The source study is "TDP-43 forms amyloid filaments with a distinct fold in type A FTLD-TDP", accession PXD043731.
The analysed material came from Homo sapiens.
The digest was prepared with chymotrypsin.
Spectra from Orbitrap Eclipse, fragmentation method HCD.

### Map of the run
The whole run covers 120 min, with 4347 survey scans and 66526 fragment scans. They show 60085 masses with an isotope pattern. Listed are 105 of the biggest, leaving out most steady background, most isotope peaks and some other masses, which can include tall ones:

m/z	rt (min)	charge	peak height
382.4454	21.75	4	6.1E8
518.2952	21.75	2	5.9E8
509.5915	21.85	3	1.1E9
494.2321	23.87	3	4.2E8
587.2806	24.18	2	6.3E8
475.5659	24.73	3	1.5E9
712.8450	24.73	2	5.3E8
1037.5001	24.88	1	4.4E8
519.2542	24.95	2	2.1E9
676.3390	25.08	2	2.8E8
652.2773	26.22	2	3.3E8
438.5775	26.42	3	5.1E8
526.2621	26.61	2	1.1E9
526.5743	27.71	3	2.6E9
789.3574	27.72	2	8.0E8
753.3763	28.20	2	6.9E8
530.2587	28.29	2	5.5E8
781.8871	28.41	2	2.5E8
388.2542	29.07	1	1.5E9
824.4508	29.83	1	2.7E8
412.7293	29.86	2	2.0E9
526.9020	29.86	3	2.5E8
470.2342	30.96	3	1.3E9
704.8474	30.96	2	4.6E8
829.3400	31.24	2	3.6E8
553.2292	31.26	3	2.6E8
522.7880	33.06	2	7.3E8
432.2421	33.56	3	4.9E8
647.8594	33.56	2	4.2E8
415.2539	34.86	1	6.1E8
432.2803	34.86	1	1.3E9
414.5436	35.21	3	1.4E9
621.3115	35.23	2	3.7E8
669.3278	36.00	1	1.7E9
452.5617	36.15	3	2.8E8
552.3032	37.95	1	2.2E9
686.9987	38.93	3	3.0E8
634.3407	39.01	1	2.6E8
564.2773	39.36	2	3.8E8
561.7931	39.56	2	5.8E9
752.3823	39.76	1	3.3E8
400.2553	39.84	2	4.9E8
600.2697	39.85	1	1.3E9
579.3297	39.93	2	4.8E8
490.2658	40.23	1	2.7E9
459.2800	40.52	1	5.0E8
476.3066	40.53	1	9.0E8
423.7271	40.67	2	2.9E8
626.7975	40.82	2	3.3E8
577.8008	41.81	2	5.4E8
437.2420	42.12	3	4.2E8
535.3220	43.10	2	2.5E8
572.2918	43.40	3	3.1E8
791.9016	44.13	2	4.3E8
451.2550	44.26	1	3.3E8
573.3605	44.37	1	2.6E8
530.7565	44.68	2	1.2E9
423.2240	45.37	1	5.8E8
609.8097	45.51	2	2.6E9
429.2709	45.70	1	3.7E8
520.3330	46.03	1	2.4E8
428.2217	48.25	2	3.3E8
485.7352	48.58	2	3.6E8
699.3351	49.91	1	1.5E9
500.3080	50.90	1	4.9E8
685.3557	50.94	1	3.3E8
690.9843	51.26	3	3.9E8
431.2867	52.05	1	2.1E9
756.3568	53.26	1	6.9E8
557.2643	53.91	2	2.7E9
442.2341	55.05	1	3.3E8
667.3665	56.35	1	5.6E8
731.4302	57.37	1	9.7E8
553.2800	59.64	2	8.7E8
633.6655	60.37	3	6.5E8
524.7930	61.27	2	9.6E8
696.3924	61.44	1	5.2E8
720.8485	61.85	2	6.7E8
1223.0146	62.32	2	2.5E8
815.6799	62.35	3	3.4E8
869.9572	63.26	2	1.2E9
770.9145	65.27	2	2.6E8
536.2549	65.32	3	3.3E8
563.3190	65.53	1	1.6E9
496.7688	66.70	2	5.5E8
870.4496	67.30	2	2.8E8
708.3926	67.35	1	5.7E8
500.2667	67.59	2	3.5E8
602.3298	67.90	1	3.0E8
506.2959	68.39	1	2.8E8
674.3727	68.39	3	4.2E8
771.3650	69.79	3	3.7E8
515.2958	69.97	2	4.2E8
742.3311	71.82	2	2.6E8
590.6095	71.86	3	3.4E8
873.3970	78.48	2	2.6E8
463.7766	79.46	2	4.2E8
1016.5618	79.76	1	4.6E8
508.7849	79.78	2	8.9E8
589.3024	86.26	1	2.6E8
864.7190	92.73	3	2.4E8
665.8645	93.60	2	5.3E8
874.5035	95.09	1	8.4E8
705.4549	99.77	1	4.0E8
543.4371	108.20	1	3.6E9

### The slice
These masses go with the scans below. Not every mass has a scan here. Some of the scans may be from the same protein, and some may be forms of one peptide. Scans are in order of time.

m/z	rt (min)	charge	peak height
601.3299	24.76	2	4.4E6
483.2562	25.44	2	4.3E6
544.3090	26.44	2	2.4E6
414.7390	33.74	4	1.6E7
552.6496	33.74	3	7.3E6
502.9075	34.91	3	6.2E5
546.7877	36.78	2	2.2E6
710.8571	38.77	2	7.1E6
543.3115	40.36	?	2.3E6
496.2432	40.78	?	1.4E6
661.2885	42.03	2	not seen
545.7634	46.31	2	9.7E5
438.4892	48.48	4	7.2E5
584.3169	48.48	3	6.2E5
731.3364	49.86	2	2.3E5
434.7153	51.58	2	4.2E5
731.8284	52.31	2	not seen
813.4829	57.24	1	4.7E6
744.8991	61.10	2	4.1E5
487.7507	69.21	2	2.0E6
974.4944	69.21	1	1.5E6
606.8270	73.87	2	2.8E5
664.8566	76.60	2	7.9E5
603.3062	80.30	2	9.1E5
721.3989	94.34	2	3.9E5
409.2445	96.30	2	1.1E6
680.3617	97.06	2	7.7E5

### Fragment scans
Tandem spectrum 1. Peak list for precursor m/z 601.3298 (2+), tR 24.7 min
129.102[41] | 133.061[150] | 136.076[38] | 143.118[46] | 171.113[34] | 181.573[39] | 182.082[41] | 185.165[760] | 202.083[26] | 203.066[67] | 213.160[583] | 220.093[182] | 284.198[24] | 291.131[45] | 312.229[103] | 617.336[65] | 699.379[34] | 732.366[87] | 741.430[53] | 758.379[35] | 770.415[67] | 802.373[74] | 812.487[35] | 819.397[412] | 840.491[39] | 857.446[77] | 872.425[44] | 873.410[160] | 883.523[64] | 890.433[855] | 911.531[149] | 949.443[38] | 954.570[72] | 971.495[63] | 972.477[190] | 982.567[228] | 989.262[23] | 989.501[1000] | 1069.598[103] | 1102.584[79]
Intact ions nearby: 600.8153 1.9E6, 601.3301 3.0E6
Top hit: VLVASDRVAASN
Estimated confidence: firm
Next best: -
Matched peaks:
129.102[41] [?] | 133.061[150] [y1] | 136.076[38] [?] | 143.118[46] [int VA-CO] | 171.113[34] [int VA] | 181.573[39] [?] | 182.082[41] [?] | 185.165[760] [a2] | 202.083[26] [y2-H2O] | 203.066[67] [y2-NH3] | 213.160[583] [b2] | 220.093[182] [y2] | 284.198[24] [int LVA] | 291.131[45] [y3] | 312.229[103] [b3] | 617.336[65] [y6] | 699.379[34] [?] | 732.366[87] [y7] | 741.430[53] [b7] | 758.379[35] [?] | 770.415[67] [?] | 802.373[74] [y8-NH3] | 812.487[35] [?] | 819.397[412] [y8] | 840.491[39] [b8] | 857.446[77] [?] | 872.425[44] [y9-H2O] | 873.410[160] [y9-NH3] | 883.523[64] [?] | 890.433[855] [y9] | 911.531[149] [b9] | 949.443[38] [?] | 954.570[72] [a10] | 971.495[63] [y10-H2O] | 972.477[190] [y10-NH3] | 982.567[228] [b10] | 989.262[23] [?] | 989.501[1000] [y10] | 1069.598[103] [b11] | 1102.584[79] [y11]

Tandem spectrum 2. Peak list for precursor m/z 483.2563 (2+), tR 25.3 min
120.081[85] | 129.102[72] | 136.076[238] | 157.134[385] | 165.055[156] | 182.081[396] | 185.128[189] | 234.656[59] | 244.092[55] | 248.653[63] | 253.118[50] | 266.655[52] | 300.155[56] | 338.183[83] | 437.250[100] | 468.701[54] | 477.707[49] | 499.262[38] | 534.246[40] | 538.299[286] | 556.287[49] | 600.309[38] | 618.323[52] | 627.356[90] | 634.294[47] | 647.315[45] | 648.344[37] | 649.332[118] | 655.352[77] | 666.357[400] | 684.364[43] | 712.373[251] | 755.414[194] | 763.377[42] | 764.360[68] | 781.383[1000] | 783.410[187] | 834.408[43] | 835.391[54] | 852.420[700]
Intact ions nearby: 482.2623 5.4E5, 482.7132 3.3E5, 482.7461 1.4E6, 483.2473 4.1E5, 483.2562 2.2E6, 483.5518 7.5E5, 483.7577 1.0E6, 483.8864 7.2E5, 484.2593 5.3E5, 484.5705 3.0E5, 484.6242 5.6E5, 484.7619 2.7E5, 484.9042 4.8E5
Top hit: LADQTVRY
Estimated confidence: firm
Next best: -
Matched peaks:
120.081[85] [?] | 129.102[72] [?] | 136.076[238] [immonium Y] | 157.134[385] [a2] | 165.055[156] [?] | 182.081[396] [y1] | 185.128[189] [b2] | 234.656[59] [?] | 244.092[55] [int DQ] | 248.653[63] [?] | 253.118[50] [?] | 266.655[52] [?] | 300.155[56] [b3] | 338.183[83] [y2] | 437.250[100] [y3] | 468.701[54] [?] | 477.707[49] [?] | 499.262[38] [?] | 534.246[40] [?] | 538.299[286] [y4] | 556.287[49] [?] | 600.309[38] [?] | 618.323[52] [?] | 627.356[90] [?] | 634.294[47] [?] | 647.315[45] [?] | 648.344[37] [y5-H2O] | 649.332[118] [y5-NH3] | 655.352[77] [?] | 666.357[400] [y5] | 684.364[43] [?] | 712.373[251] [?] | 755.414[194] [?] | 763.377[42] [y6-H2O] | 764.360[68] [y6-NH3] | 781.383[1000] [y6] | 783.410[187] [?] | 834.408[43] [y7-H2O] | 835.391[54] [y7-NH3] | 852.420[700] [y7]

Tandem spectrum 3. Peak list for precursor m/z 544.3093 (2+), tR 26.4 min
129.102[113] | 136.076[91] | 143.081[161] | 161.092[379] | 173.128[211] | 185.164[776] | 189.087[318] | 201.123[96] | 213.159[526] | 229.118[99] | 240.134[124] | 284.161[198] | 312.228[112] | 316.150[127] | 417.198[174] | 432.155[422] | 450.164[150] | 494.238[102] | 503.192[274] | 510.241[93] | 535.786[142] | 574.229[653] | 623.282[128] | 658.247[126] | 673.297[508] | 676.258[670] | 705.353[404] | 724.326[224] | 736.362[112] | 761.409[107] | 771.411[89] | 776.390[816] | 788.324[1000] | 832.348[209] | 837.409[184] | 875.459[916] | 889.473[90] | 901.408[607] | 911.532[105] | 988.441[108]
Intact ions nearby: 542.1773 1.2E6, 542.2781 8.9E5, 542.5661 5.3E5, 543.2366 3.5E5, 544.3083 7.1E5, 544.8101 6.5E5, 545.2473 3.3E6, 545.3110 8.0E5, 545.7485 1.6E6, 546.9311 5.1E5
Compared with scan 1, the neutral mass is about 114.04 Da lighter. The peaks in common include that scan's b2, b3 and b9. Moved by the same mass: that scan's y8 to 705.353 (y7 here), y9 to 776.390 (y8 here), y10 to 875.459 (y9 here).
Top hit: VLVASDRVAAS
Estimated confidence: good
Next best: -
Matched peaks:
129.102[113] [?] | 136.076[91] [?] | 143.081[161] [?] | 161.092[379] [?] | 173.128[211] [?] | 185.164[776] [a2] | 189.087[318] [?] | 201.123[96] [?] | 213.159[526] [b2] | 229.118[99] [?] | 240.134[124] [?] | 284.161[198] [?] | 312.228[112] [b3] | 316.150[127] [?] | 417.198[174] [?] | 432.155[422] [?] | 450.164[150] [?] | 494.238[102] [?] | 503.192[274] [?] | 510.241[93] [?] | 535.786[142] [?] | 574.229[653] [?] | 623.282[128] [?] | 658.247[126] [?] | 673.297[508] [?] | 676.258[670] [?] | 705.353[404] [y7] | 724.326[224] [?] | 736.362[112] [?] | 761.409[107] [?] | 771.411[89] [?] | 776.390[816] [y8] | 788.324[1000] [?] | 832.348[209] [?] | 837.409[184] [?] | 875.459[916] [y9] | 889.473[90] [?] | 901.408[607] [?] | 911.532[105] [b9] | 988.441[108] [?]

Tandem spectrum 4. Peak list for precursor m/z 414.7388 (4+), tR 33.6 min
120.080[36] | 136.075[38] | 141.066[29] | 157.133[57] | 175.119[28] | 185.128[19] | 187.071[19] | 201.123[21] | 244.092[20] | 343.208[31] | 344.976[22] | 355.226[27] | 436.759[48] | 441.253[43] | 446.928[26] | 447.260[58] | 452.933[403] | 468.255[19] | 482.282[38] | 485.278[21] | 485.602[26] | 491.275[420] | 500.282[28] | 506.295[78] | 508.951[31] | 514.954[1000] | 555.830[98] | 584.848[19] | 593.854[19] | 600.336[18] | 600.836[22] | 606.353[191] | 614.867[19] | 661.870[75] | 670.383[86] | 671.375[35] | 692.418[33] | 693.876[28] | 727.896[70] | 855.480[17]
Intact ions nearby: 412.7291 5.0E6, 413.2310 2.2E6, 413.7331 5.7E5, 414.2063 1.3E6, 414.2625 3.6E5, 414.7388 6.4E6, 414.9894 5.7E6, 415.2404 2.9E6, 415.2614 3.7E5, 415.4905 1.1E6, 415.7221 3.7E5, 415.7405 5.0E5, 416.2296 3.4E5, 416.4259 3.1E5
Top hit: LADQTVRYPIRAPR
Estimated confidence: firm
Next best: -
Matched peaks:
120.080[36] [?] | 136.075[38] [immonium Y] | 141.066[29] [?] | 157.133[57] [a2] | 175.119[28] [y1] | 185.128[19] [b2] | 187.071[19] [int AD] | 201.123[21] [int TV] | 244.092[20] [int DQ] | 343.208[31] [y3] | 344.976[22] [?] | 355.226[27] [y6 2+] | 436.759[48] [y7 2+] | 441.253[43] [?] | 446.928[26] [?] | 447.260[58] [?] | 452.933[403] [y11 3+] | 468.255[19] [?] | 482.282[38] [y4-NH3] | 485.278[21] [?] | 485.602[26] [?] | 491.275[420] [y12 3+] | 500.282[28] [?] | 506.295[78] [y8-NH3 2+] | 508.951[31] [?] | 514.954[1000] [y13 3+] | 555.830[98] [y9-NH3 2+] | 584.848[19] [?] | 593.854[19] [?] | 600.336[18] [?] | 600.836[22] [?] | 606.353[191] [y10-NH3 2+] | 614.867[19] [y10 2+] | 661.870[75] [?] | 670.383[86] [y11-NH3 2+] | 671.375[35] [?] | 692.418[33] [y6-NH3] | 693.876[28] [?] | 727.896[70] [y12-NH3 2+] | 855.480[17] [y7-NH3]

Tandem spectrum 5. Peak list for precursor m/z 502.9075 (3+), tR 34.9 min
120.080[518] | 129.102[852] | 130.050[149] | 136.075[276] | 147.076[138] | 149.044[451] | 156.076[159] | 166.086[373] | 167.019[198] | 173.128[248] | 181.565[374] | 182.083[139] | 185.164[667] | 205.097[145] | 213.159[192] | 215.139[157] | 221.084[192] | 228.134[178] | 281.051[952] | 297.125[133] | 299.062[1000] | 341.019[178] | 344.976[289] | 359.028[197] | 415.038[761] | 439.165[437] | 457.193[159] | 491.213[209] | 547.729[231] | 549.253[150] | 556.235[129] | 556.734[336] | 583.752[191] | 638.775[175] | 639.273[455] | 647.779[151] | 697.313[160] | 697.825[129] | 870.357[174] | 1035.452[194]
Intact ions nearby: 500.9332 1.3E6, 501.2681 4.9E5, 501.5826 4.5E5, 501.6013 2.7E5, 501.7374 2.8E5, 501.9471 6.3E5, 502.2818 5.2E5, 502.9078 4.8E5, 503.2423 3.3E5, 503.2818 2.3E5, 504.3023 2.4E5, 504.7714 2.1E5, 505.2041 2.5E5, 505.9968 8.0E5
Top hit: IVQMKDDHDKMF
Estimated confidence: firm
Next best: -
Matched peaks:
120.080[518] [immonium F] | 129.102[852] [?] | 130.050[149] [?] | 136.075[276] [?] | 147.076[138] [?] | 149.044[451] [?] | 156.076[159] [?] | 166.086[373] [y1] | 167.019[198] [?] | 173.128[248] [?] | 181.565[374] [?] | 182.083[139] [?] | 185.164[667] [a2] | 205.097[145] [?] | 213.159[192] [b2] | 215.139[157] [?] | 221.084[192] [?] | 228.134[178] [?] | 281.051[952] [?] | 297.125[133] [y2] | 299.062[1000] [?] | 341.019[178] [?] | 344.976[289] [?] | 359.028[197] [?] | 415.038[761] [?] | 439.165[437] [?] | 457.193[159] [?] | 491.213[209] [?] | 547.729[231] [?] | 549.253[150] [?] | 556.235[129] [?] | 556.734[336] [?] | 583.752[191] [y9 2+] | 638.775[175] [y10-H2O 2+] | 639.273[455] [?] | 647.779[151] [y10 2+] | 697.313[160] [y11 2+] | 697.825[129] [?] | 870.357[174] [?] | 1035.452[194] [y8]

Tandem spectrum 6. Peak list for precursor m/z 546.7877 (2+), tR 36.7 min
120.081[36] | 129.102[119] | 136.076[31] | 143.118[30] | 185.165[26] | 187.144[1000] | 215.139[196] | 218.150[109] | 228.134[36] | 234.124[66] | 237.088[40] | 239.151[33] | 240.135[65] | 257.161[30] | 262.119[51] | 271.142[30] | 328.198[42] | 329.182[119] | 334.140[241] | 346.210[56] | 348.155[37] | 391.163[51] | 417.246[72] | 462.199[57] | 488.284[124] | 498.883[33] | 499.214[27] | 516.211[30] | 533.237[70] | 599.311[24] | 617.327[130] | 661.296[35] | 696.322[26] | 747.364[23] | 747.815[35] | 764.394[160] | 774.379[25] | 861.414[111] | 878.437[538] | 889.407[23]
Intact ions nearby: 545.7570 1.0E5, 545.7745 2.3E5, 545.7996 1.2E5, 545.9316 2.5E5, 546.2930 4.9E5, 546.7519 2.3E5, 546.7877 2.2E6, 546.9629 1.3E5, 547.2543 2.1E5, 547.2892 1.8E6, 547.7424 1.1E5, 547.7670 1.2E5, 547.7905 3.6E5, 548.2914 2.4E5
Top hit: TLNFEAAQKA
Estimated confidence: firm
Next best: -
Matched peaks:
120.081[36] [immonium F] | 129.102[119] [?] | 136.076[31] [?] | 143.118[30] [?] | 185.165[26] [?] | 187.144[1000] [a2] | 215.139[196] [b2] | 218.150[109] [y2] | 228.134[36] [int LN] | 234.124[66] [int NF-CO] | 237.088[40] [?] | 239.151[33] [?] | 240.135[65] [?] | 257.161[30] [int QK] | 262.119[51] [int NF] | 271.142[30] [int AAQ] | 328.198[42] [y3-H2O] | 329.182[119] [b3] | 334.140[241] [?] | 346.210[56] [y3] | 348.155[37] [int FEA] | 391.163[51] [int NFE] | 417.246[72] [y4] | 462.199[57] [int NFEA] | 488.284[124] [y5] | 498.883[33] [?] | 499.214[27] [?] | 516.211[30] [?] | 533.237[70] [?] | 599.311[24] [y6-H2O] | 617.327[130] [y6] | 661.296[35] [?] | 696.322[26] [?] | 747.364[23] [b7] | 747.815[35] [?] | 764.394[160] [y7] | 774.379[25] [?] | 861.414[111] [y8-NH3] | 878.437[538] [y8] | 889.407[23] [?]

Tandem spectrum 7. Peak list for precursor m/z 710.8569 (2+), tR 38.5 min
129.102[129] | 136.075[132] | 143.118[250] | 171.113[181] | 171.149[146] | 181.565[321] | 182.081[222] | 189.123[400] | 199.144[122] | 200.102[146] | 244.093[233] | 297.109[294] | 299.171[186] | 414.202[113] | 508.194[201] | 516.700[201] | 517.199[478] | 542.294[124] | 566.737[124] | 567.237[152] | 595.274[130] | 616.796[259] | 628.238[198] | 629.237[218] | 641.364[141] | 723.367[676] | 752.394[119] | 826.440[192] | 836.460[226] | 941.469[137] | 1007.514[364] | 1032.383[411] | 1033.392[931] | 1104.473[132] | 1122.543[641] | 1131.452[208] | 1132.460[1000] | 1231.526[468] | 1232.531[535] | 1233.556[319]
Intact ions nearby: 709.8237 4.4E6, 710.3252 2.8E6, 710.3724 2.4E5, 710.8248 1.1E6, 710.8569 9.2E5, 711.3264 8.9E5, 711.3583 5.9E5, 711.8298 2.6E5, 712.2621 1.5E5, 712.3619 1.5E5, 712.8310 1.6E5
Top hit: VAQN[Deamidated]GNIKIGQDY
Estimated confidence: firm
Next best: -
Matched peaks:
129.102[129] [?] | 136.075[132] [immonium Y] | 143.118[250] [a2] | 171.113[181] [b2] | 171.149[146] [?] | 181.565[321] [?] | 182.081[222] [y1] | 189.123[400] [?] | 199.144[122] [?] | 200.102[146] [?] | 244.093[233] [?] | 297.109[294] [y2] | 299.171[186] [b3] | 414.202[113] [b4] | 508.194[201] [?] | 516.700[201] [?] | 517.199[478] [?] | 542.294[124] [?] | 566.737[124] [?] | 567.237[152] [?] | 595.274[130] [y5] | 616.796[259] [y11-H2O 2+] | 628.238[198] [?] | 629.237[218] [?] | 641.364[141] [?] | 723.367[676] [y6] | 752.394[119] [?] | 826.440[192] [b8] | 836.460[226] [y7] | 941.469[137] [?] | 1007.514[364] [y9] | 1032.383[411] [?] | 1033.392[931] [?] | 1104.473[132] [?] | 1122.543[641] [y10] | 1131.452[208] [?] | 1132.460[1000] [?] | 1231.526[468] [?] | 1232.531[535] [?] | 1233.556[319] [?]

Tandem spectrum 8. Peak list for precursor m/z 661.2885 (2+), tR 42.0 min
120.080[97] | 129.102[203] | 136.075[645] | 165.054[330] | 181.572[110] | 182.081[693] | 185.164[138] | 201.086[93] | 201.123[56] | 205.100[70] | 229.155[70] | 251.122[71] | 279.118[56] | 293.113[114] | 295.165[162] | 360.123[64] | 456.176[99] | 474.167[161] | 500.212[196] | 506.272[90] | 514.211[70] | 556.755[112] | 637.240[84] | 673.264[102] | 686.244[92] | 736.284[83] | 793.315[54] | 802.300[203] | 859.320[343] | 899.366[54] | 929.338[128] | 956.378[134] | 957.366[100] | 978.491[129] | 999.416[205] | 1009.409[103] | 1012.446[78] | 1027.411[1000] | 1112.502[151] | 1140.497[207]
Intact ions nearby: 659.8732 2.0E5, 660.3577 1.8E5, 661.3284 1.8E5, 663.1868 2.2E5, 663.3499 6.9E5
Top hit: AGYDEHEGPALY
Estimated confidence: firm
Next best: -
Matched peaks:
120.080[97] [?] | 129.102[203] [?] | 136.075[645] [immonium Y] | 165.054[330] [?] | 181.572[110] [?] | 182.081[693] [y1] | 185.164[138] [?] | 201.086[93] [?] | 201.123[56] [?] | 205.100[70] [?] | 229.155[70] [?] | 251.122[71] [?] | 279.118[56] [?] | 293.113[114] [?] | 295.165[162] [y2] | 360.123[64] [?] | 456.176[99] [?] | 474.167[161] [?] | 500.212[196] [?] | 506.272[90] [?] | 514.211[70] [b10 2+] | 556.755[112] [?] | 637.240[84] [?] | 673.264[102] [b6] | 686.244[92] [?] | 736.284[83] [?] | 793.315[54] [?] | 802.300[203] [b7] | 859.320[343] [b8] | 899.366[54] [?] | 929.338[128] [?] | 956.378[134] [b9] | 957.366[100] [?] | 978.491[129] [?] | 999.416[205] [a10] | 1009.409[103] [b10-H2O] | 1012.446[78] [y9-H2O] | 1027.411[1000] [b10] | 1112.502[151] [a11] | 1140.497[207] [b11]

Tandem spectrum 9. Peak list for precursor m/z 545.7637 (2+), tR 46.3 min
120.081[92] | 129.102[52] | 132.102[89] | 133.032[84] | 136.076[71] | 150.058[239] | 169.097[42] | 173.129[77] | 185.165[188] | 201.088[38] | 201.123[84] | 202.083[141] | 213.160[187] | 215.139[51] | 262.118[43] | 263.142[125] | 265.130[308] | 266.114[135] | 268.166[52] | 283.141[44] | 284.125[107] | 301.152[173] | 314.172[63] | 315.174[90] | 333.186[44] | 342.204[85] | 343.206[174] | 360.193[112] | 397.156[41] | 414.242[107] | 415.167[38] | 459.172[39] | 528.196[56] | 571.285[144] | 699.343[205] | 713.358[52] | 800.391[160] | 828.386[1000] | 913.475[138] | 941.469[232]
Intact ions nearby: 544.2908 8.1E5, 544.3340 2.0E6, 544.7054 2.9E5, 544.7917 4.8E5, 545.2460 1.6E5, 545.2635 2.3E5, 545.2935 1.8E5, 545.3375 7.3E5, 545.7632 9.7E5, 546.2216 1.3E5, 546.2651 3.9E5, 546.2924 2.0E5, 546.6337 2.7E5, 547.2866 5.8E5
Top hit: DLRADQELM
Estimated confidence: firm
Next best: -
Matched peaks:
120.081[92] [?] | 129.102[52] [?] | 132.102[89] [?] | 133.032[84] [?] | 136.076[71] [?] | 150.058[239] [y1] | 169.097[42] [?] | 173.129[77] [?] | 185.165[188] [?] | 201.088[38] [?] | 201.123[84] [a2] | 202.083[141] [?] | 213.160[187] [?] | 215.139[51] [?] | 262.118[43] [?] | 263.142[125] [y2] | 265.130[308] [?] | 266.114[135] [?] | 268.166[52] [?] | 283.141[44] [?] | 284.125[107] [?] | 301.152[173] [?] | 314.172[63] [?] | 315.174[90] [?] | 333.186[44] [?] | 342.204[85] [?] | 343.206[174] [?] | 360.193[112] [?] | 397.156[41] [?] | 414.242[107] [?] | 415.167[38] [?] | 459.172[39] [?] | 528.196[56] [?] | 571.285[144] [b5] | 699.343[205] [b6] | 713.358[52] [?] | 800.391[160] [a7] | 828.386[1000] [b7] | 913.475[138] [a8] | 941.469[232] [b8]

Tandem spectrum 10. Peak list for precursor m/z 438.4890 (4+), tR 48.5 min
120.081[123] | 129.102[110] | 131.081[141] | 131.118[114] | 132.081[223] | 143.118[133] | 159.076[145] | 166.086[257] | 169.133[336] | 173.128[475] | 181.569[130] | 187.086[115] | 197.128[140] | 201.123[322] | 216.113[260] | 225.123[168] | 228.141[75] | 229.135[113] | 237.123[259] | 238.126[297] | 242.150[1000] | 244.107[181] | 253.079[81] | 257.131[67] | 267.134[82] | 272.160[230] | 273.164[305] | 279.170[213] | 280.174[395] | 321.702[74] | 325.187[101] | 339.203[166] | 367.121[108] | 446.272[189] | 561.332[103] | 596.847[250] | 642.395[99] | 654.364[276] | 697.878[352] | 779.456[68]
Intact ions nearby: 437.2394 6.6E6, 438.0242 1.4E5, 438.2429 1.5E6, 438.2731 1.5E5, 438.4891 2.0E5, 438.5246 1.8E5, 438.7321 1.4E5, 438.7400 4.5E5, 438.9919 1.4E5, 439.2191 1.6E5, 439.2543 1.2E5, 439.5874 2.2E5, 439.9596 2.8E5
Top hit: GWLSDASVRHPVTVAR
Estimated confidence: firm
Next best: -
Matched peaks:
120.081[123] [?] | 129.102[110] [?] | 131.081[141] [?] | 131.118[114] [?] | 132.081[223] [?] | 143.118[133] [?] | 159.076[145] [?] | 166.086[257] [?] | 169.133[336] [?] | 173.128[475] [?] | 181.569[130] [?] | 187.086[115] [?] | 197.128[140] [?] | 201.123[322] [?] | 216.113[260] [a2] | 225.123[168] [?] | 228.141[75] [?] | 229.135[113] [?] | 237.123[259] [?] | 238.126[297] [?] | 242.150[1000] [?] | 244.107[181] [b2] | 253.079[81] [?] | 257.131[67] [?] | 267.134[82] [?] | 272.160[230] [int TVA] | 273.164[305] [?] | 279.170[213] [?] | 280.174[395] [?] | 321.702[74] [y6 2+] | 325.187[101] [?] | 339.203[166] [?] | 367.121[108] [?] | 446.272[189] [y4] | 561.332[103] [y10 2+] | 596.847[250] [y11 2+] | 642.395[99] [y6] | 654.364[276] [y12 2+] | 697.878[352] [y13 2+] | 779.456[68] [y7]

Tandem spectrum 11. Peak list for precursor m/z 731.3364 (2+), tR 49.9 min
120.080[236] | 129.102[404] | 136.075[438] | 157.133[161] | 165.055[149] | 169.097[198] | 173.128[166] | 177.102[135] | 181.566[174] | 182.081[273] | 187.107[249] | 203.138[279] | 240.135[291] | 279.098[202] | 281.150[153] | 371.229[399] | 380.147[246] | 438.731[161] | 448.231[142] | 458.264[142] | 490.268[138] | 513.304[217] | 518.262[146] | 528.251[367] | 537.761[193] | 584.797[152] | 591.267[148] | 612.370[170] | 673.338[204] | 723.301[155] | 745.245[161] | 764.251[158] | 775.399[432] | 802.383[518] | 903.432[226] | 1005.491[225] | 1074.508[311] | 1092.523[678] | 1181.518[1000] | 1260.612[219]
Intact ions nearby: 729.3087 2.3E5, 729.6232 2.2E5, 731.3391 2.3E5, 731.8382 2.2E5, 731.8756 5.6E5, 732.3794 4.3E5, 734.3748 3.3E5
Top hit: GFRSPQETYDVY
Estimated confidence: firm
Next best: -
Matched peaks:
120.080[236] [immonium F] | 129.102[404] [?] | 136.075[438] [immonium Y] | 157.133[161] [?] | 165.055[149] [?] | 169.097[198] [?] | 173.128[166] [?] | 177.102[135] [a2] | 181.566[174] [?] | 182.081[273] [y1] | 187.107[249] [?] | 203.138[279] [?] | 240.135[291] [?] | 279.098[202] [?] | 281.150[153] [y2] | 371.229[399] [?] | 380.147[246] [int TYD] | 438.731[161] [?] | 448.231[142] [b4] | 458.264[142] [?] | 490.268[138] [?] | 513.304[217] [?] | 518.262[146] [?] | 528.251[367] [b5-NH3] | 537.761[193] [?] | 584.797[152] [?] | 591.267[148] [b10 2+] | 612.370[170] [?] | 673.338[204] [b6] | 723.301[155] [?] | 745.245[161] [?] | 764.251[158] [?] | 775.399[432] [?] | 802.383[518] [b7] | 903.432[226] [b8] | 1005.491[225] [?] | 1074.508[311] [?] | 1092.523[678] [?] | 1181.518[1000] [b10] | 1260.612[219] [?]

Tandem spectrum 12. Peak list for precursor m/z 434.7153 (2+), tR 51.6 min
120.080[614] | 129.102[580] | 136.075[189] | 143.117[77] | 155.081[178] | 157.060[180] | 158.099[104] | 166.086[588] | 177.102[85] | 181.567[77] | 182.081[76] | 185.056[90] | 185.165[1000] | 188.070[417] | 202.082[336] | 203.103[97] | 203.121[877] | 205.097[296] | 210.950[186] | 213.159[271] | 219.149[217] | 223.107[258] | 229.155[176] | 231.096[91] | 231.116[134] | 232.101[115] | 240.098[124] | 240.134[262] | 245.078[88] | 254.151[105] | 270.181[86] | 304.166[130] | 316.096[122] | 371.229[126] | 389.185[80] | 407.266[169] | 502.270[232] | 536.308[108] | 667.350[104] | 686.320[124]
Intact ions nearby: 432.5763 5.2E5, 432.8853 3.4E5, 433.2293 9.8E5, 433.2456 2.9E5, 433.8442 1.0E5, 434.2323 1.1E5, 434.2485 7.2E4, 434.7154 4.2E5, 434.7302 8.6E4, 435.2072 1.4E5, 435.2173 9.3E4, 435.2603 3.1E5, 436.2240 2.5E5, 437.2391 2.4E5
Top hit: SNMEKLF
Estimated confidence: good
Next best: -
Matched peaks:
120.080[614] [immonium F] | 129.102[580] [?] | 136.075[189] [?] | 143.117[77] [?] | 155.081[178] [?] | 157.060[180] [?] | 158.099[104] [?] | 166.086[588] [y1] | 177.102[85] [?] | 181.567[77] [?] | 182.081[76] [?] | 185.056[90] [b2-NH3] | 185.165[1000] [?] | 188.070[417] [?] | 202.082[336] [b2] | 203.103[97] [?] | 203.121[877] [?] | 205.097[296] [?] | 210.950[186] [?] | 213.159[271] [?] | 219.149[217] [?] | 223.107[258] [?] | 229.155[176] [?] | 231.096[91] [?] | 231.116[134] [?] | 232.101[115] [?] | 240.098[124] [?] | 240.134[262] [?] | 245.078[88] [?] | 254.151[105] [?] | 270.181[86] [?] | 304.166[130] [?] | 316.096[122] [b3-NH3] | 371.229[126] [int EKL] | 389.185[80] [int MEK] | 407.266[169] [y3] | 502.270[232] [int MEKL] | 536.308[108] [y4] | 667.350[104] [y5] | 686.320[124] [b6-NH3]

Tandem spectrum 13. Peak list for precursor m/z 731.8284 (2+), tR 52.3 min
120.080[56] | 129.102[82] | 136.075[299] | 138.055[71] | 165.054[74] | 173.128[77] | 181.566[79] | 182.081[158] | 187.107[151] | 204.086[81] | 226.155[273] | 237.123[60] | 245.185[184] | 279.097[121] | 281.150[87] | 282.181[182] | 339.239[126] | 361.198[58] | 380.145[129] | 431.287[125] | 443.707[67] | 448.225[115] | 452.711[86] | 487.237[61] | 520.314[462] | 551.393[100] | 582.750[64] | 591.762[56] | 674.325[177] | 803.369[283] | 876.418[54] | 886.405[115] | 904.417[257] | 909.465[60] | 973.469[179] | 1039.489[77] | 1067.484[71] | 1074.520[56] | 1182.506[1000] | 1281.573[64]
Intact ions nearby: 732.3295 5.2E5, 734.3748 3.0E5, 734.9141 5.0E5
Against scan 11, this peptide measures about 0.98 Da heavier. Recurring here: scan 11's b4, y1 and y2. Shifted by that mass, divided by the ion's charge: scan 11's b6 to 674.325, b7 to 803.369, b8 to 904.417, b10 to 1182.506, b10 2+ to 591.762.
Top hit: GFRSPQ[Deamidated]ETYDVY
Estimated confidence: firm
Next best: -
Matched peaks:
120.080[56] [immonium F] | 129.102[82] [?] | 136.075[299] [immonium Y] | 138.055[71] [?] | 165.054[74] [?] | 173.128[77] [?] | 181.566[79] [?] | 182.081[158] [y1] | 187.107[151] [?] | 204.086[81] [?] | 226.155[273] [?] | 237.123[60] [?] | 245.185[184] [?] | 279.097[121] [int YD] | 281.150[87] [y2] | 282.181[182] [?] | 339.239[126] [?] | 361.198[58] [b3] | 380.145[129] [int TYD] | 431.287[125] [?] | 443.707[67] [b8-H2O 2+] | 448.225[115] [b4] | 452.711[86] [b8 2+] | 487.237[61] [?] | 520.314[462] [?] | 551.393[100] [?] | 582.750[64] [b10-H2O 2+] | 591.762[56] [b10 2+] | 674.325[177] [b6] | 803.369[283] [b7] | 876.418[54] [a8] | 886.405[115] [b8-H2O] | 904.417[257] [b8] | 909.465[60] [?] | 973.469[179] [?] | 1039.489[77] [a9] | 1067.484[71] [b9] | 1074.520[56] [?] | 1182.506[1000] [b10] | 1281.573[64] [b11]

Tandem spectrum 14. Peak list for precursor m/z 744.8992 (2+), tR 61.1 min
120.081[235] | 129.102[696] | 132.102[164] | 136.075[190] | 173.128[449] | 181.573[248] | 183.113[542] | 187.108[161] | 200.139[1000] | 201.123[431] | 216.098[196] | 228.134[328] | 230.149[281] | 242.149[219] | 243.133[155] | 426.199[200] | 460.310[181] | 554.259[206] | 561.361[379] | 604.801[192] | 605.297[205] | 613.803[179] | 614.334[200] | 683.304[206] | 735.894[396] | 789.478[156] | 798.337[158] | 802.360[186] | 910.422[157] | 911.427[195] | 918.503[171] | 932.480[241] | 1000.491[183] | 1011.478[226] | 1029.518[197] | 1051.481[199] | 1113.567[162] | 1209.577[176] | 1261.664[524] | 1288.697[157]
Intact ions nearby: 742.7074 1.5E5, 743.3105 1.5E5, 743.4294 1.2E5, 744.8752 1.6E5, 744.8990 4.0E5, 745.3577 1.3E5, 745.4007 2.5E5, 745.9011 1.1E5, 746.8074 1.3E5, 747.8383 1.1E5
Top hit: QVSQQEDITKSLL
Estimated confidence: firm
Next best: -
Matched peaks:
120.081[235] [?] | 129.102[696] [?] | 132.102[164] [y1] | 136.075[190] [?] | 173.128[449] [int SL-CO] | 181.573[248] [?] | 183.113[542] [int SL-H2O] | 187.108[161] [int VS] | 200.139[1000] [a2] | 201.123[431] [int SL] | 216.098[196] [int SQ] | 228.134[328] [b2] | 230.149[281] [int TK] | 242.149[219] [?] | 243.133[155] [?] | 426.199[200] [b4-NH3] | 460.310[181] [y4] | 554.259[206] [b5-NH3] | 561.361[379] [y5] | 604.801[192] [?] | 605.297[205] [?] | 613.803[179] [b11-H2O 2+] | 614.334[200] [?] | 683.304[206] [b6-NH3] | 735.894[396] [precursor-H2O 2+] | 789.478[156] [y7] | 798.337[158] [b7-NH3] | 802.360[186] [?] | 910.422[157] [b8-H2O] | 911.427[195] [b8-NH3] | 918.503[171] [y8] | 932.480[241] [?] | 1000.491[183] [?] | 1011.478[226] [b9-H2O] | 1029.518[197] [?] | 1051.481[199] [?] | 1113.567[162] [?] | 1209.577[176] [?] | 1261.664[524] [y11] | 1288.697[157] [?]

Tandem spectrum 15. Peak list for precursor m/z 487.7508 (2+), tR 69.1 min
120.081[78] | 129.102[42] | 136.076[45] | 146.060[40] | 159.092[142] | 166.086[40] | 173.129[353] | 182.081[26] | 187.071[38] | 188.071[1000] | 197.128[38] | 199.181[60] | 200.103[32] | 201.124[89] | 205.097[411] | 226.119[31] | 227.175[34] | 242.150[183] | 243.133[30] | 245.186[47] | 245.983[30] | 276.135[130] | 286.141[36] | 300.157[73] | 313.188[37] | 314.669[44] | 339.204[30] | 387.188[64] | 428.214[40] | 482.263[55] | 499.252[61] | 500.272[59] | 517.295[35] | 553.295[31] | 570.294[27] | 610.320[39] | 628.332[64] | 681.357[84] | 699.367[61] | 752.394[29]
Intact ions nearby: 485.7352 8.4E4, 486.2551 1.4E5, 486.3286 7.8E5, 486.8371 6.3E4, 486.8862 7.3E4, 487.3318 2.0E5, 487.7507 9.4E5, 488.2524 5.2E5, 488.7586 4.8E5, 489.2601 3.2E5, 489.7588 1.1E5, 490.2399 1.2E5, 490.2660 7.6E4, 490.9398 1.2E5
Top hit: TVGELQAAW
Estimated confidence: firm
Next best: -
Matched peaks:
120.081[78] [?] | 129.102[42] [?] | 136.076[45] [?] | 146.060[40] [?] | 159.092[142] [immonium W] | 166.086[40] [?] | 173.129[353] [a2] | 182.081[26] [?] | 187.071[38] [int GE] | 188.071[1000] [?] | 197.128[38] [?] | 199.181[60] [?] | 200.103[32] [int QA] | 201.124[89] [b2] | 205.097[411] [y1] | 226.119[31] [?] | 227.175[34] [?] | 242.150[183] [int LQ] | 243.133[30] [int EL] | 245.186[47] [?] | 245.983[30] [?] | 276.135[130] [y2] | 286.141[36] [int VGE] | 300.157[73] [int GEL] | 313.188[37] [int LQA] | 314.669[44] [?] | 339.204[30] [?] | 387.188[64] [b4] | 428.214[40] [int GELQ] | 482.263[55] [b5-H2O] | 499.252[61] [?] | 500.272[59] [b5] | 517.295[35] [?] | 553.295[31] [?] | 570.294[27] [?] | 610.320[39] [b6-H2O] | 628.332[64] [b6] | 681.357[84] [b7-H2O] | 699.367[61] [b7] | 752.394[29] [b8-H2O]

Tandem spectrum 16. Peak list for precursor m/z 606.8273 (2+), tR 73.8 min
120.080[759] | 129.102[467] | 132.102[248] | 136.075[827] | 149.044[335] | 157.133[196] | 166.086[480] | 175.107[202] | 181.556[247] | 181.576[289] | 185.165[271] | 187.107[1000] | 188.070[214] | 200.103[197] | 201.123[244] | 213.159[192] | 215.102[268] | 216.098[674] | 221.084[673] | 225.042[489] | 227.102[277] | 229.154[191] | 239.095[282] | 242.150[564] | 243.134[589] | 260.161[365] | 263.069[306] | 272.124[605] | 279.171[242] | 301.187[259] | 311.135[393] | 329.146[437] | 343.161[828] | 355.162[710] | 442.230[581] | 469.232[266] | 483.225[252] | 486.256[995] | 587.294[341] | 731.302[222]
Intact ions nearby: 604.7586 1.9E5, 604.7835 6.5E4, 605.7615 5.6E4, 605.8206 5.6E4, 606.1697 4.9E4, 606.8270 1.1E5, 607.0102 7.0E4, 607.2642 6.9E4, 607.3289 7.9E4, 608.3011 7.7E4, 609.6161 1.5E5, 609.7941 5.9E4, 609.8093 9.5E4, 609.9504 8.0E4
Top hit: DVGAVIATPEQL
Estimated confidence: firm
Next best: -
Matched peaks:
120.080[759] [?] | 129.102[467] [?] | 132.102[248] [y1] | 136.075[827] [?] | 149.044[335] [?] | 157.133[196] [?] | 166.086[480] [?] | 175.107[202] [?] | 181.556[247] [?] | 181.576[289] [?] | 185.165[271] [?] | 187.107[1000] [a2] | 188.070[214] [?] | 200.103[197] [?] | 201.123[244] [?] | 213.159[192] [?] | 215.102[268] [b2] | 216.098[674] [?] | 221.084[673] [?] | 225.042[489] [?] | 227.102[277] [?] | 229.154[191] [?] | 239.095[282] [?] | 242.150[564] [y2-H2O] | 243.134[589] [y2-NH3] | 260.161[365] [y2] | 263.069[306] [?] | 272.124[605] [b3] | 279.171[242] [?] | 301.187[259] [?] | 311.135[393] [?] | 329.146[437] [?] | 343.161[828] [b4] | 355.162[710] [int PEQ] | 442.230[581] [b5] | 469.232[266] [y4-NH3] | 483.225[252] [?] | 486.256[995] [y4] | 587.294[341] [?] | 731.302[222] [?]

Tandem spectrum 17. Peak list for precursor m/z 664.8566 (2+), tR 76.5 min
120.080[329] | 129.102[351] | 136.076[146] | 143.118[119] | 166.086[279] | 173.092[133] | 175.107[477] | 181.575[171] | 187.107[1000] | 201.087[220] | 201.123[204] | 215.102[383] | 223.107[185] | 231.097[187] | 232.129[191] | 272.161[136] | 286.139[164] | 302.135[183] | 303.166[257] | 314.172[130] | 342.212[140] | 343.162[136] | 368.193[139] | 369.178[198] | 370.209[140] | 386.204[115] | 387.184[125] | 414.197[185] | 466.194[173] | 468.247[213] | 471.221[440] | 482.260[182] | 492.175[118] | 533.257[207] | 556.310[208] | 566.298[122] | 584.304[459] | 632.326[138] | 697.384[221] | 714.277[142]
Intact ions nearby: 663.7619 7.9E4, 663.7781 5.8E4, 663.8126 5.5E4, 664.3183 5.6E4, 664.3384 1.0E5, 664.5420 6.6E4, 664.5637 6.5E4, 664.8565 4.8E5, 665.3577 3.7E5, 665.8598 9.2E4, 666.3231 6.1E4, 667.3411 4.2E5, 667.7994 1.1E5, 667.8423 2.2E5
Top hit: DVAGAGIIVTEAGGV
Estimated confidence: firm
Next best: -
Matched peaks:
120.080[329] [?] | 129.102[351] [?] | 136.076[146] [?] | 143.118[119] [?] | 166.086[279] [?] | 173.092[133] [int EA-CO] | 175.107[477] [y2] | 181.575[171] [?] | 187.107[1000] [a2] | 201.087[220] [int EA] | 201.123[204] [int VT] | 215.102[383] [b2] | 223.107[185] [?] | 231.097[187] [int TE] | 232.129[191] [y3] | 272.161[136] [?] | 286.139[164] [b3] | 302.135[183] [int TEA] | 303.166[257] [y4] | 314.172[130] [?] | 342.212[140] [?] | 343.162[136] [b4] | 368.193[139] [?] | 369.178[198] [?] | 370.209[140] [?] | 386.204[115] [a5] | 387.184[125] [?] | 414.197[185] [b5] | 466.194[173] [?] | 468.247[213] [?] | 471.221[440] [b6] | 482.260[182] [?] | 492.175[118] [?] | 533.257[207] [y6] | 556.310[208] [a7] | 566.298[122] [b7-H2O] | 584.304[459] [b7] | 632.326[138] [y7] | 697.384[221] [b8] | 714.277[142] [?]

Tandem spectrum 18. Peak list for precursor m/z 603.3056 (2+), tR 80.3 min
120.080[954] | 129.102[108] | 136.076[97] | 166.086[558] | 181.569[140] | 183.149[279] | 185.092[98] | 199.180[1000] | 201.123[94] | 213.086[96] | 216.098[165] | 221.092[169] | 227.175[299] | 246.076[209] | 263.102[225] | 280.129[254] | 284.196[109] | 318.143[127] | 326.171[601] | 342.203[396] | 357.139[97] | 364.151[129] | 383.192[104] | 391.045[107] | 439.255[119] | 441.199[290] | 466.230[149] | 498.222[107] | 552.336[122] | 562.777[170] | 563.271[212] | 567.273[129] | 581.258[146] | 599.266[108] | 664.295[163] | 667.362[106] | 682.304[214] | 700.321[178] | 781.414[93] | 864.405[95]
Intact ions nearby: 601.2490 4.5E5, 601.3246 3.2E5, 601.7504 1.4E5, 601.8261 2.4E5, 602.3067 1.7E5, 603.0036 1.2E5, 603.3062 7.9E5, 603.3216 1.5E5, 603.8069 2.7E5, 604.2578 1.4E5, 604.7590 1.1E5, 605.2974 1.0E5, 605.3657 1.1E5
Top hit: IIDPIDGTTNF
Estimated confidence: firm
Next best: -
Matched peaks:
120.080[954] [immonium F] | 129.102[108] [?] | 136.076[97] [?] | 166.086[558] [y1] | 181.569[140] [?] | 183.149[279] [?] | 185.092[98] [int DP-CO] | 199.180[1000] [a2] | 201.123[94] [?] | 213.086[96] [int DP] | 216.098[165] [int TN] | 221.092[169] [?] | 227.175[299] [b2] | 246.076[209] [?] | 263.102[225] [y2-NH3] | 280.129[254] [y2] | 284.196[109] [?] | 318.143[127] [?] | 326.171[601] [int IDP] | 342.203[396] [b3] | 357.139[97] [?] | 364.151[129] [y3-NH3] | 383.192[104] [int PIDG] | 391.045[107] [?] | 439.255[119] [b4] | 441.199[290] [int DPID] | 466.230[149] [?] | 498.222[107] [?] | 552.336[122] [b5] | 562.777[170] [?] | 563.271[212] [?] | 567.273[129] [?] | 581.258[146] [?] | 599.266[108] [?] | 664.295[163] [?] | 667.362[106] [b6] | 682.304[214] [?] | 700.321[178] [?] | 781.414[93] [?] | 864.405[95] [y8]

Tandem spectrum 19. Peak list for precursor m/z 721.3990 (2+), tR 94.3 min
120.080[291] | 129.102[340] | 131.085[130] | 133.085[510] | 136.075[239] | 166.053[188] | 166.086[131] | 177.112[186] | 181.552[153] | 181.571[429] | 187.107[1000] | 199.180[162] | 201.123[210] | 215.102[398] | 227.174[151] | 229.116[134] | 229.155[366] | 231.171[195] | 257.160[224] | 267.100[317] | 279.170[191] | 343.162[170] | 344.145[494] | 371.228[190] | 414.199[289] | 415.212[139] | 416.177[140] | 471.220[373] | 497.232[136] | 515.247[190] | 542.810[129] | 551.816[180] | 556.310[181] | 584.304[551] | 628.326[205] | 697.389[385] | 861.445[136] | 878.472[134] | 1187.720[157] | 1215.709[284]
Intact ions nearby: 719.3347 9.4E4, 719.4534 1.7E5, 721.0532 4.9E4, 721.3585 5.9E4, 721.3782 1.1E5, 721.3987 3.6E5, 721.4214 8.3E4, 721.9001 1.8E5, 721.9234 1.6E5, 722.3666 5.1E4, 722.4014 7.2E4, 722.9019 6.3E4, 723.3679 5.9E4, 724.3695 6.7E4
Against scan 17, the neutral mass is about 113.08 Da heavier. Recurring here: scan 17's b2, b4, b5, b6, b7 and b8.
Top hit: DVAGAGIIVTEAGGVL
Estimated confidence: good
Next best: -
Matched peaks:
120.080[291] [?] | 129.102[340] [?] | 131.085[130] [?] | 133.085[510] [?] | 136.075[239] [?] | 166.053[188] [?] | 166.086[131] [?] | 177.112[186] [?] | 181.552[153] [?] | 181.571[429] [?] | 187.107[1000] [a2] | 199.180[162] [?] | 201.123[210] [?] | 215.102[398] [b2] | 227.174[151] [?] | 229.116[134] [?] | 229.155[366] [?] | 231.171[195] [y2] | 257.160[224] [?] | 267.100[317] [?] | 279.170[191] [?] | 343.162[170] [b4] | 344.145[494] [?] | 371.228[190] [?] | 414.199[289] [b5] | 415.212[139] [?] | 416.177[140] [?] | 471.220[373] [b6] | 497.232[136] [?] | 515.247[190] [?] | 542.810[129] [?] | 551.816[180] [?] | 556.310[181] [a7] | 584.304[551] [b7] | 628.326[205] [y7-H2O] | 697.389[385] [b8] | 861.445[136] [?] | 878.472[134] [?] | 1187.720[157] [?] | 1215.709[284] [?]

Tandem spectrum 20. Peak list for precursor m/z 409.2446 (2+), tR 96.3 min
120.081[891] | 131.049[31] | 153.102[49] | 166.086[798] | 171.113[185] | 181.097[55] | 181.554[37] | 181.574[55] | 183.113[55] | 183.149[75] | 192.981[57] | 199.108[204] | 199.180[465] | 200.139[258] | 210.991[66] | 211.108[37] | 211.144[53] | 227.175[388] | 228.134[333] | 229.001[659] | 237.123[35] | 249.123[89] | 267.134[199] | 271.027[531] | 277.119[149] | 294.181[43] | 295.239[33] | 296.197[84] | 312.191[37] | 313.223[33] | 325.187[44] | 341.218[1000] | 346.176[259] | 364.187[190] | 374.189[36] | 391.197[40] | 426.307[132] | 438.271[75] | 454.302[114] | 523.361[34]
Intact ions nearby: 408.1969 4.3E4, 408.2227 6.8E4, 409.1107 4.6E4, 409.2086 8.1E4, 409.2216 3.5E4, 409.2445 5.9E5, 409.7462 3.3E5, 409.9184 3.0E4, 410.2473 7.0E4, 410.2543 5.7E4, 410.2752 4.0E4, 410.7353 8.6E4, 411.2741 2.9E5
Top hit: LNIIPTF
Estimated confidence: tentative
Next best: ILNLPTF - speculative
More than one peptide fits the precursor and some of the fragments.
Matched peaks under the best match:
120.081[891] [immonium F] | 131.049[31] [?] | 153.102[49] [?] | 166.086[798] [y1] | 171.113[185] [int PT-CO] | 181.097[55] [int PT-H2O] | 181.554[37] [?] | 181.574[55] [?] | 183.113[55] [?] | 183.149[75] [int IP-CO] | 192.981[57] [?] | 199.108[204] [int PT] | 199.180[465] [int II-CO] | 200.139[258] [a2] | 210.991[66] [?] | 211.108[37] [b2-NH3] | 211.144[53] [int IP] | 227.175[388] [int II] | 228.134[333] [b2] | 229.001[659] [?] | 237.123[35] [?] | 249.123[89] [y2-H2O] | 267.134[199] [y2] | 271.027[531] [?] | 277.119[149] [?] | 294.181[43] [int IPT-H2O] | 295.239[33] [?] | 296.197[84] [?] | 312.191[37] [int IPT] | 313.223[33] [a3] | 325.187[44] [?] | 341.218[1000] [b3] | 346.176[259] [y3-H2O] | 364.187[190] [y3] | 374.189[36] [?] | 391.197[40] [?] | 426.307[132] [a4] | 438.271[75] [int NIIP] | 454.302[114] [b4] | 523.361[34] [?]

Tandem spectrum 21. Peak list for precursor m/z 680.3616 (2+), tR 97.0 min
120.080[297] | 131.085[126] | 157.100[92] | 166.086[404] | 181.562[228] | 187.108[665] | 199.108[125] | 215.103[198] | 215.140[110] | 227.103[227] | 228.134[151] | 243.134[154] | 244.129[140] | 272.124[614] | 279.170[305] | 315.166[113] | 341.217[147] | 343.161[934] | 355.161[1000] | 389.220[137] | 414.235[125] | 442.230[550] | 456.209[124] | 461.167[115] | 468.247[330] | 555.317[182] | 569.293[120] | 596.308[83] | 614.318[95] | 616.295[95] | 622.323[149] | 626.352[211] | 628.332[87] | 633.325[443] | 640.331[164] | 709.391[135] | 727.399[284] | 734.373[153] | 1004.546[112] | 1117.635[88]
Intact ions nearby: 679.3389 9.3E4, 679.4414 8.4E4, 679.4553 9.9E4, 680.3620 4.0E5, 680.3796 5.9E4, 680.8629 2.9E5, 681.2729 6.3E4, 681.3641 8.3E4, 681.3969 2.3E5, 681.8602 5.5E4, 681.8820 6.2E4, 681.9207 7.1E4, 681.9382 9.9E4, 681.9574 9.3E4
Relative to scan 16, the neutral mass is about 147.07 Da heavier. Shared peaks include that scan's b2, b3, b4 and b5. Shifted by that mass: that scan's y1 to 279.170 (y2 here), y4 to 633.325 (y5 here).
Top hit: DVGAVIATPEQLF
Estimated confidence: firm
Next best: -
Matched peaks:
120.080[297] [immonium F] | 131.085[126] [?] | 157.100[92] [?] | 166.086[404] [y1] | 181.562[228] [?] | 187.108[665] [a2] | 199.108[125] [int TP] | 215.103[198] [b2] | 215.140[110] [?] | 227.103[227] [int PE] | 228.134[151] [int VGA] | 243.134[154] [?] | 244.129[140] [a3] | 272.124[614] [b3] | 279.170[305] [y2] | 315.166[113] [a4] | 341.217[147] [int GAVI] | 343.161[934] [b4] | 355.161[1000] [int PEQ] | 389.220[137] [y3-H2O] | 414.235[125] [a5] | 442.230[550] [b5] | 456.209[124] [int TPEQ] | 461.167[115] [?] | 468.247[330] [int PEQL] | 555.317[182] [b6] | 569.293[120] [?] | 596.308[83] [?] | 614.318[95] [?] | 616.295[95] [y5-NH3] | 622.323[149] [?] | 626.352[211] [b7] | 628.332[87] [?] | 633.325[443] [y5] | 640.331[164] [?] | 709.391[135] [b8-H2O] | 727.399[284] [b8] | 734.373[153] [y6] | 1004.546[112] [?] | 1117.635[88] [?]

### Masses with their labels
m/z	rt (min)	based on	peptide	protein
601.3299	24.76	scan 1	VLVASDRVAASN	PSMB2
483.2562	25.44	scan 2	LADQTVRY	VCAN (or a close relative)
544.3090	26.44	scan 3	VLVASDRVAAS	PSMB2
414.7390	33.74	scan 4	LADQTVRYPIRAPR	VCAN
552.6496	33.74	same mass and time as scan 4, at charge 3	LADQTVRYPIRAPR	VCAN
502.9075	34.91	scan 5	IVQMKDDHDKMF	PSMB2
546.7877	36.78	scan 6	TLNFEAAQKA	VCAN
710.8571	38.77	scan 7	VAQN[Deamidated]GNIKIGQDY	VCAN
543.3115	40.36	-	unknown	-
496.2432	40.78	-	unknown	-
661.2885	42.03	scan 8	AGYDEHEGPALY	PSMB2
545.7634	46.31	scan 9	DLRADQELM	GNB1
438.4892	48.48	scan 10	GWLSDASVRHPVTVAR	VCAN
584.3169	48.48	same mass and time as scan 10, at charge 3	GWLSDASVRHPVTVAR	VCAN
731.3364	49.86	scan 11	GFRSPQETYDVY	VCAN
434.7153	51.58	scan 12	SNMEKLF	IMPA1
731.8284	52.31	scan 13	GFRSPQ[Deamidated]ETYDVY	VCAN
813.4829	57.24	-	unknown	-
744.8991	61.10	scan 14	QVSQQEDITKSLL	IMPA1
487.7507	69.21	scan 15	TVGELQAAW	VCAN
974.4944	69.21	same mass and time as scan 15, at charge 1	TVGELQAAW	VCAN
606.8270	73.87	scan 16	DVGAVIATPEQL	VCAN
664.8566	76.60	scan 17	DVAGAGIIVTEAGGV	IMPA1
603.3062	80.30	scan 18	IIDPIDGTTNF	IMPA1
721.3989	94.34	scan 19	DVAGAGIIVTEAGGVL	IMPA1
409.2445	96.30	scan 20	LNIIPTF (only a guess)	-
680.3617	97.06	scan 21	DVGAVIATPEQLF	VCAN

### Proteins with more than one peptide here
- Scans 1, 3, 5 and 8: 4 peptides of Proteasome subunit beta type-2 (PSMB2, P49721). These scans cover residues 13-36 and 105-116 of its 201 residues.
- Scans 2, 4, 6, 7, 10, 11, 13, 15, 16 and 21: 9 peptides of Versican core protein (VCAN, P13611). These scans cover residues 85-97, 162-171, 174-186, 201-214, 231-242, 279-287 and 297-312 of its 3396 residues. 1 of the peptides could also come from a close relative.
- Scans 12, 14, 17, 18 and 19: 5 peptides of Inositol monophosphatase 1 (IMPA1, P29218). These scans cover residues 88-98, 147-159, 177-183 and 220-235 of its 277 residues.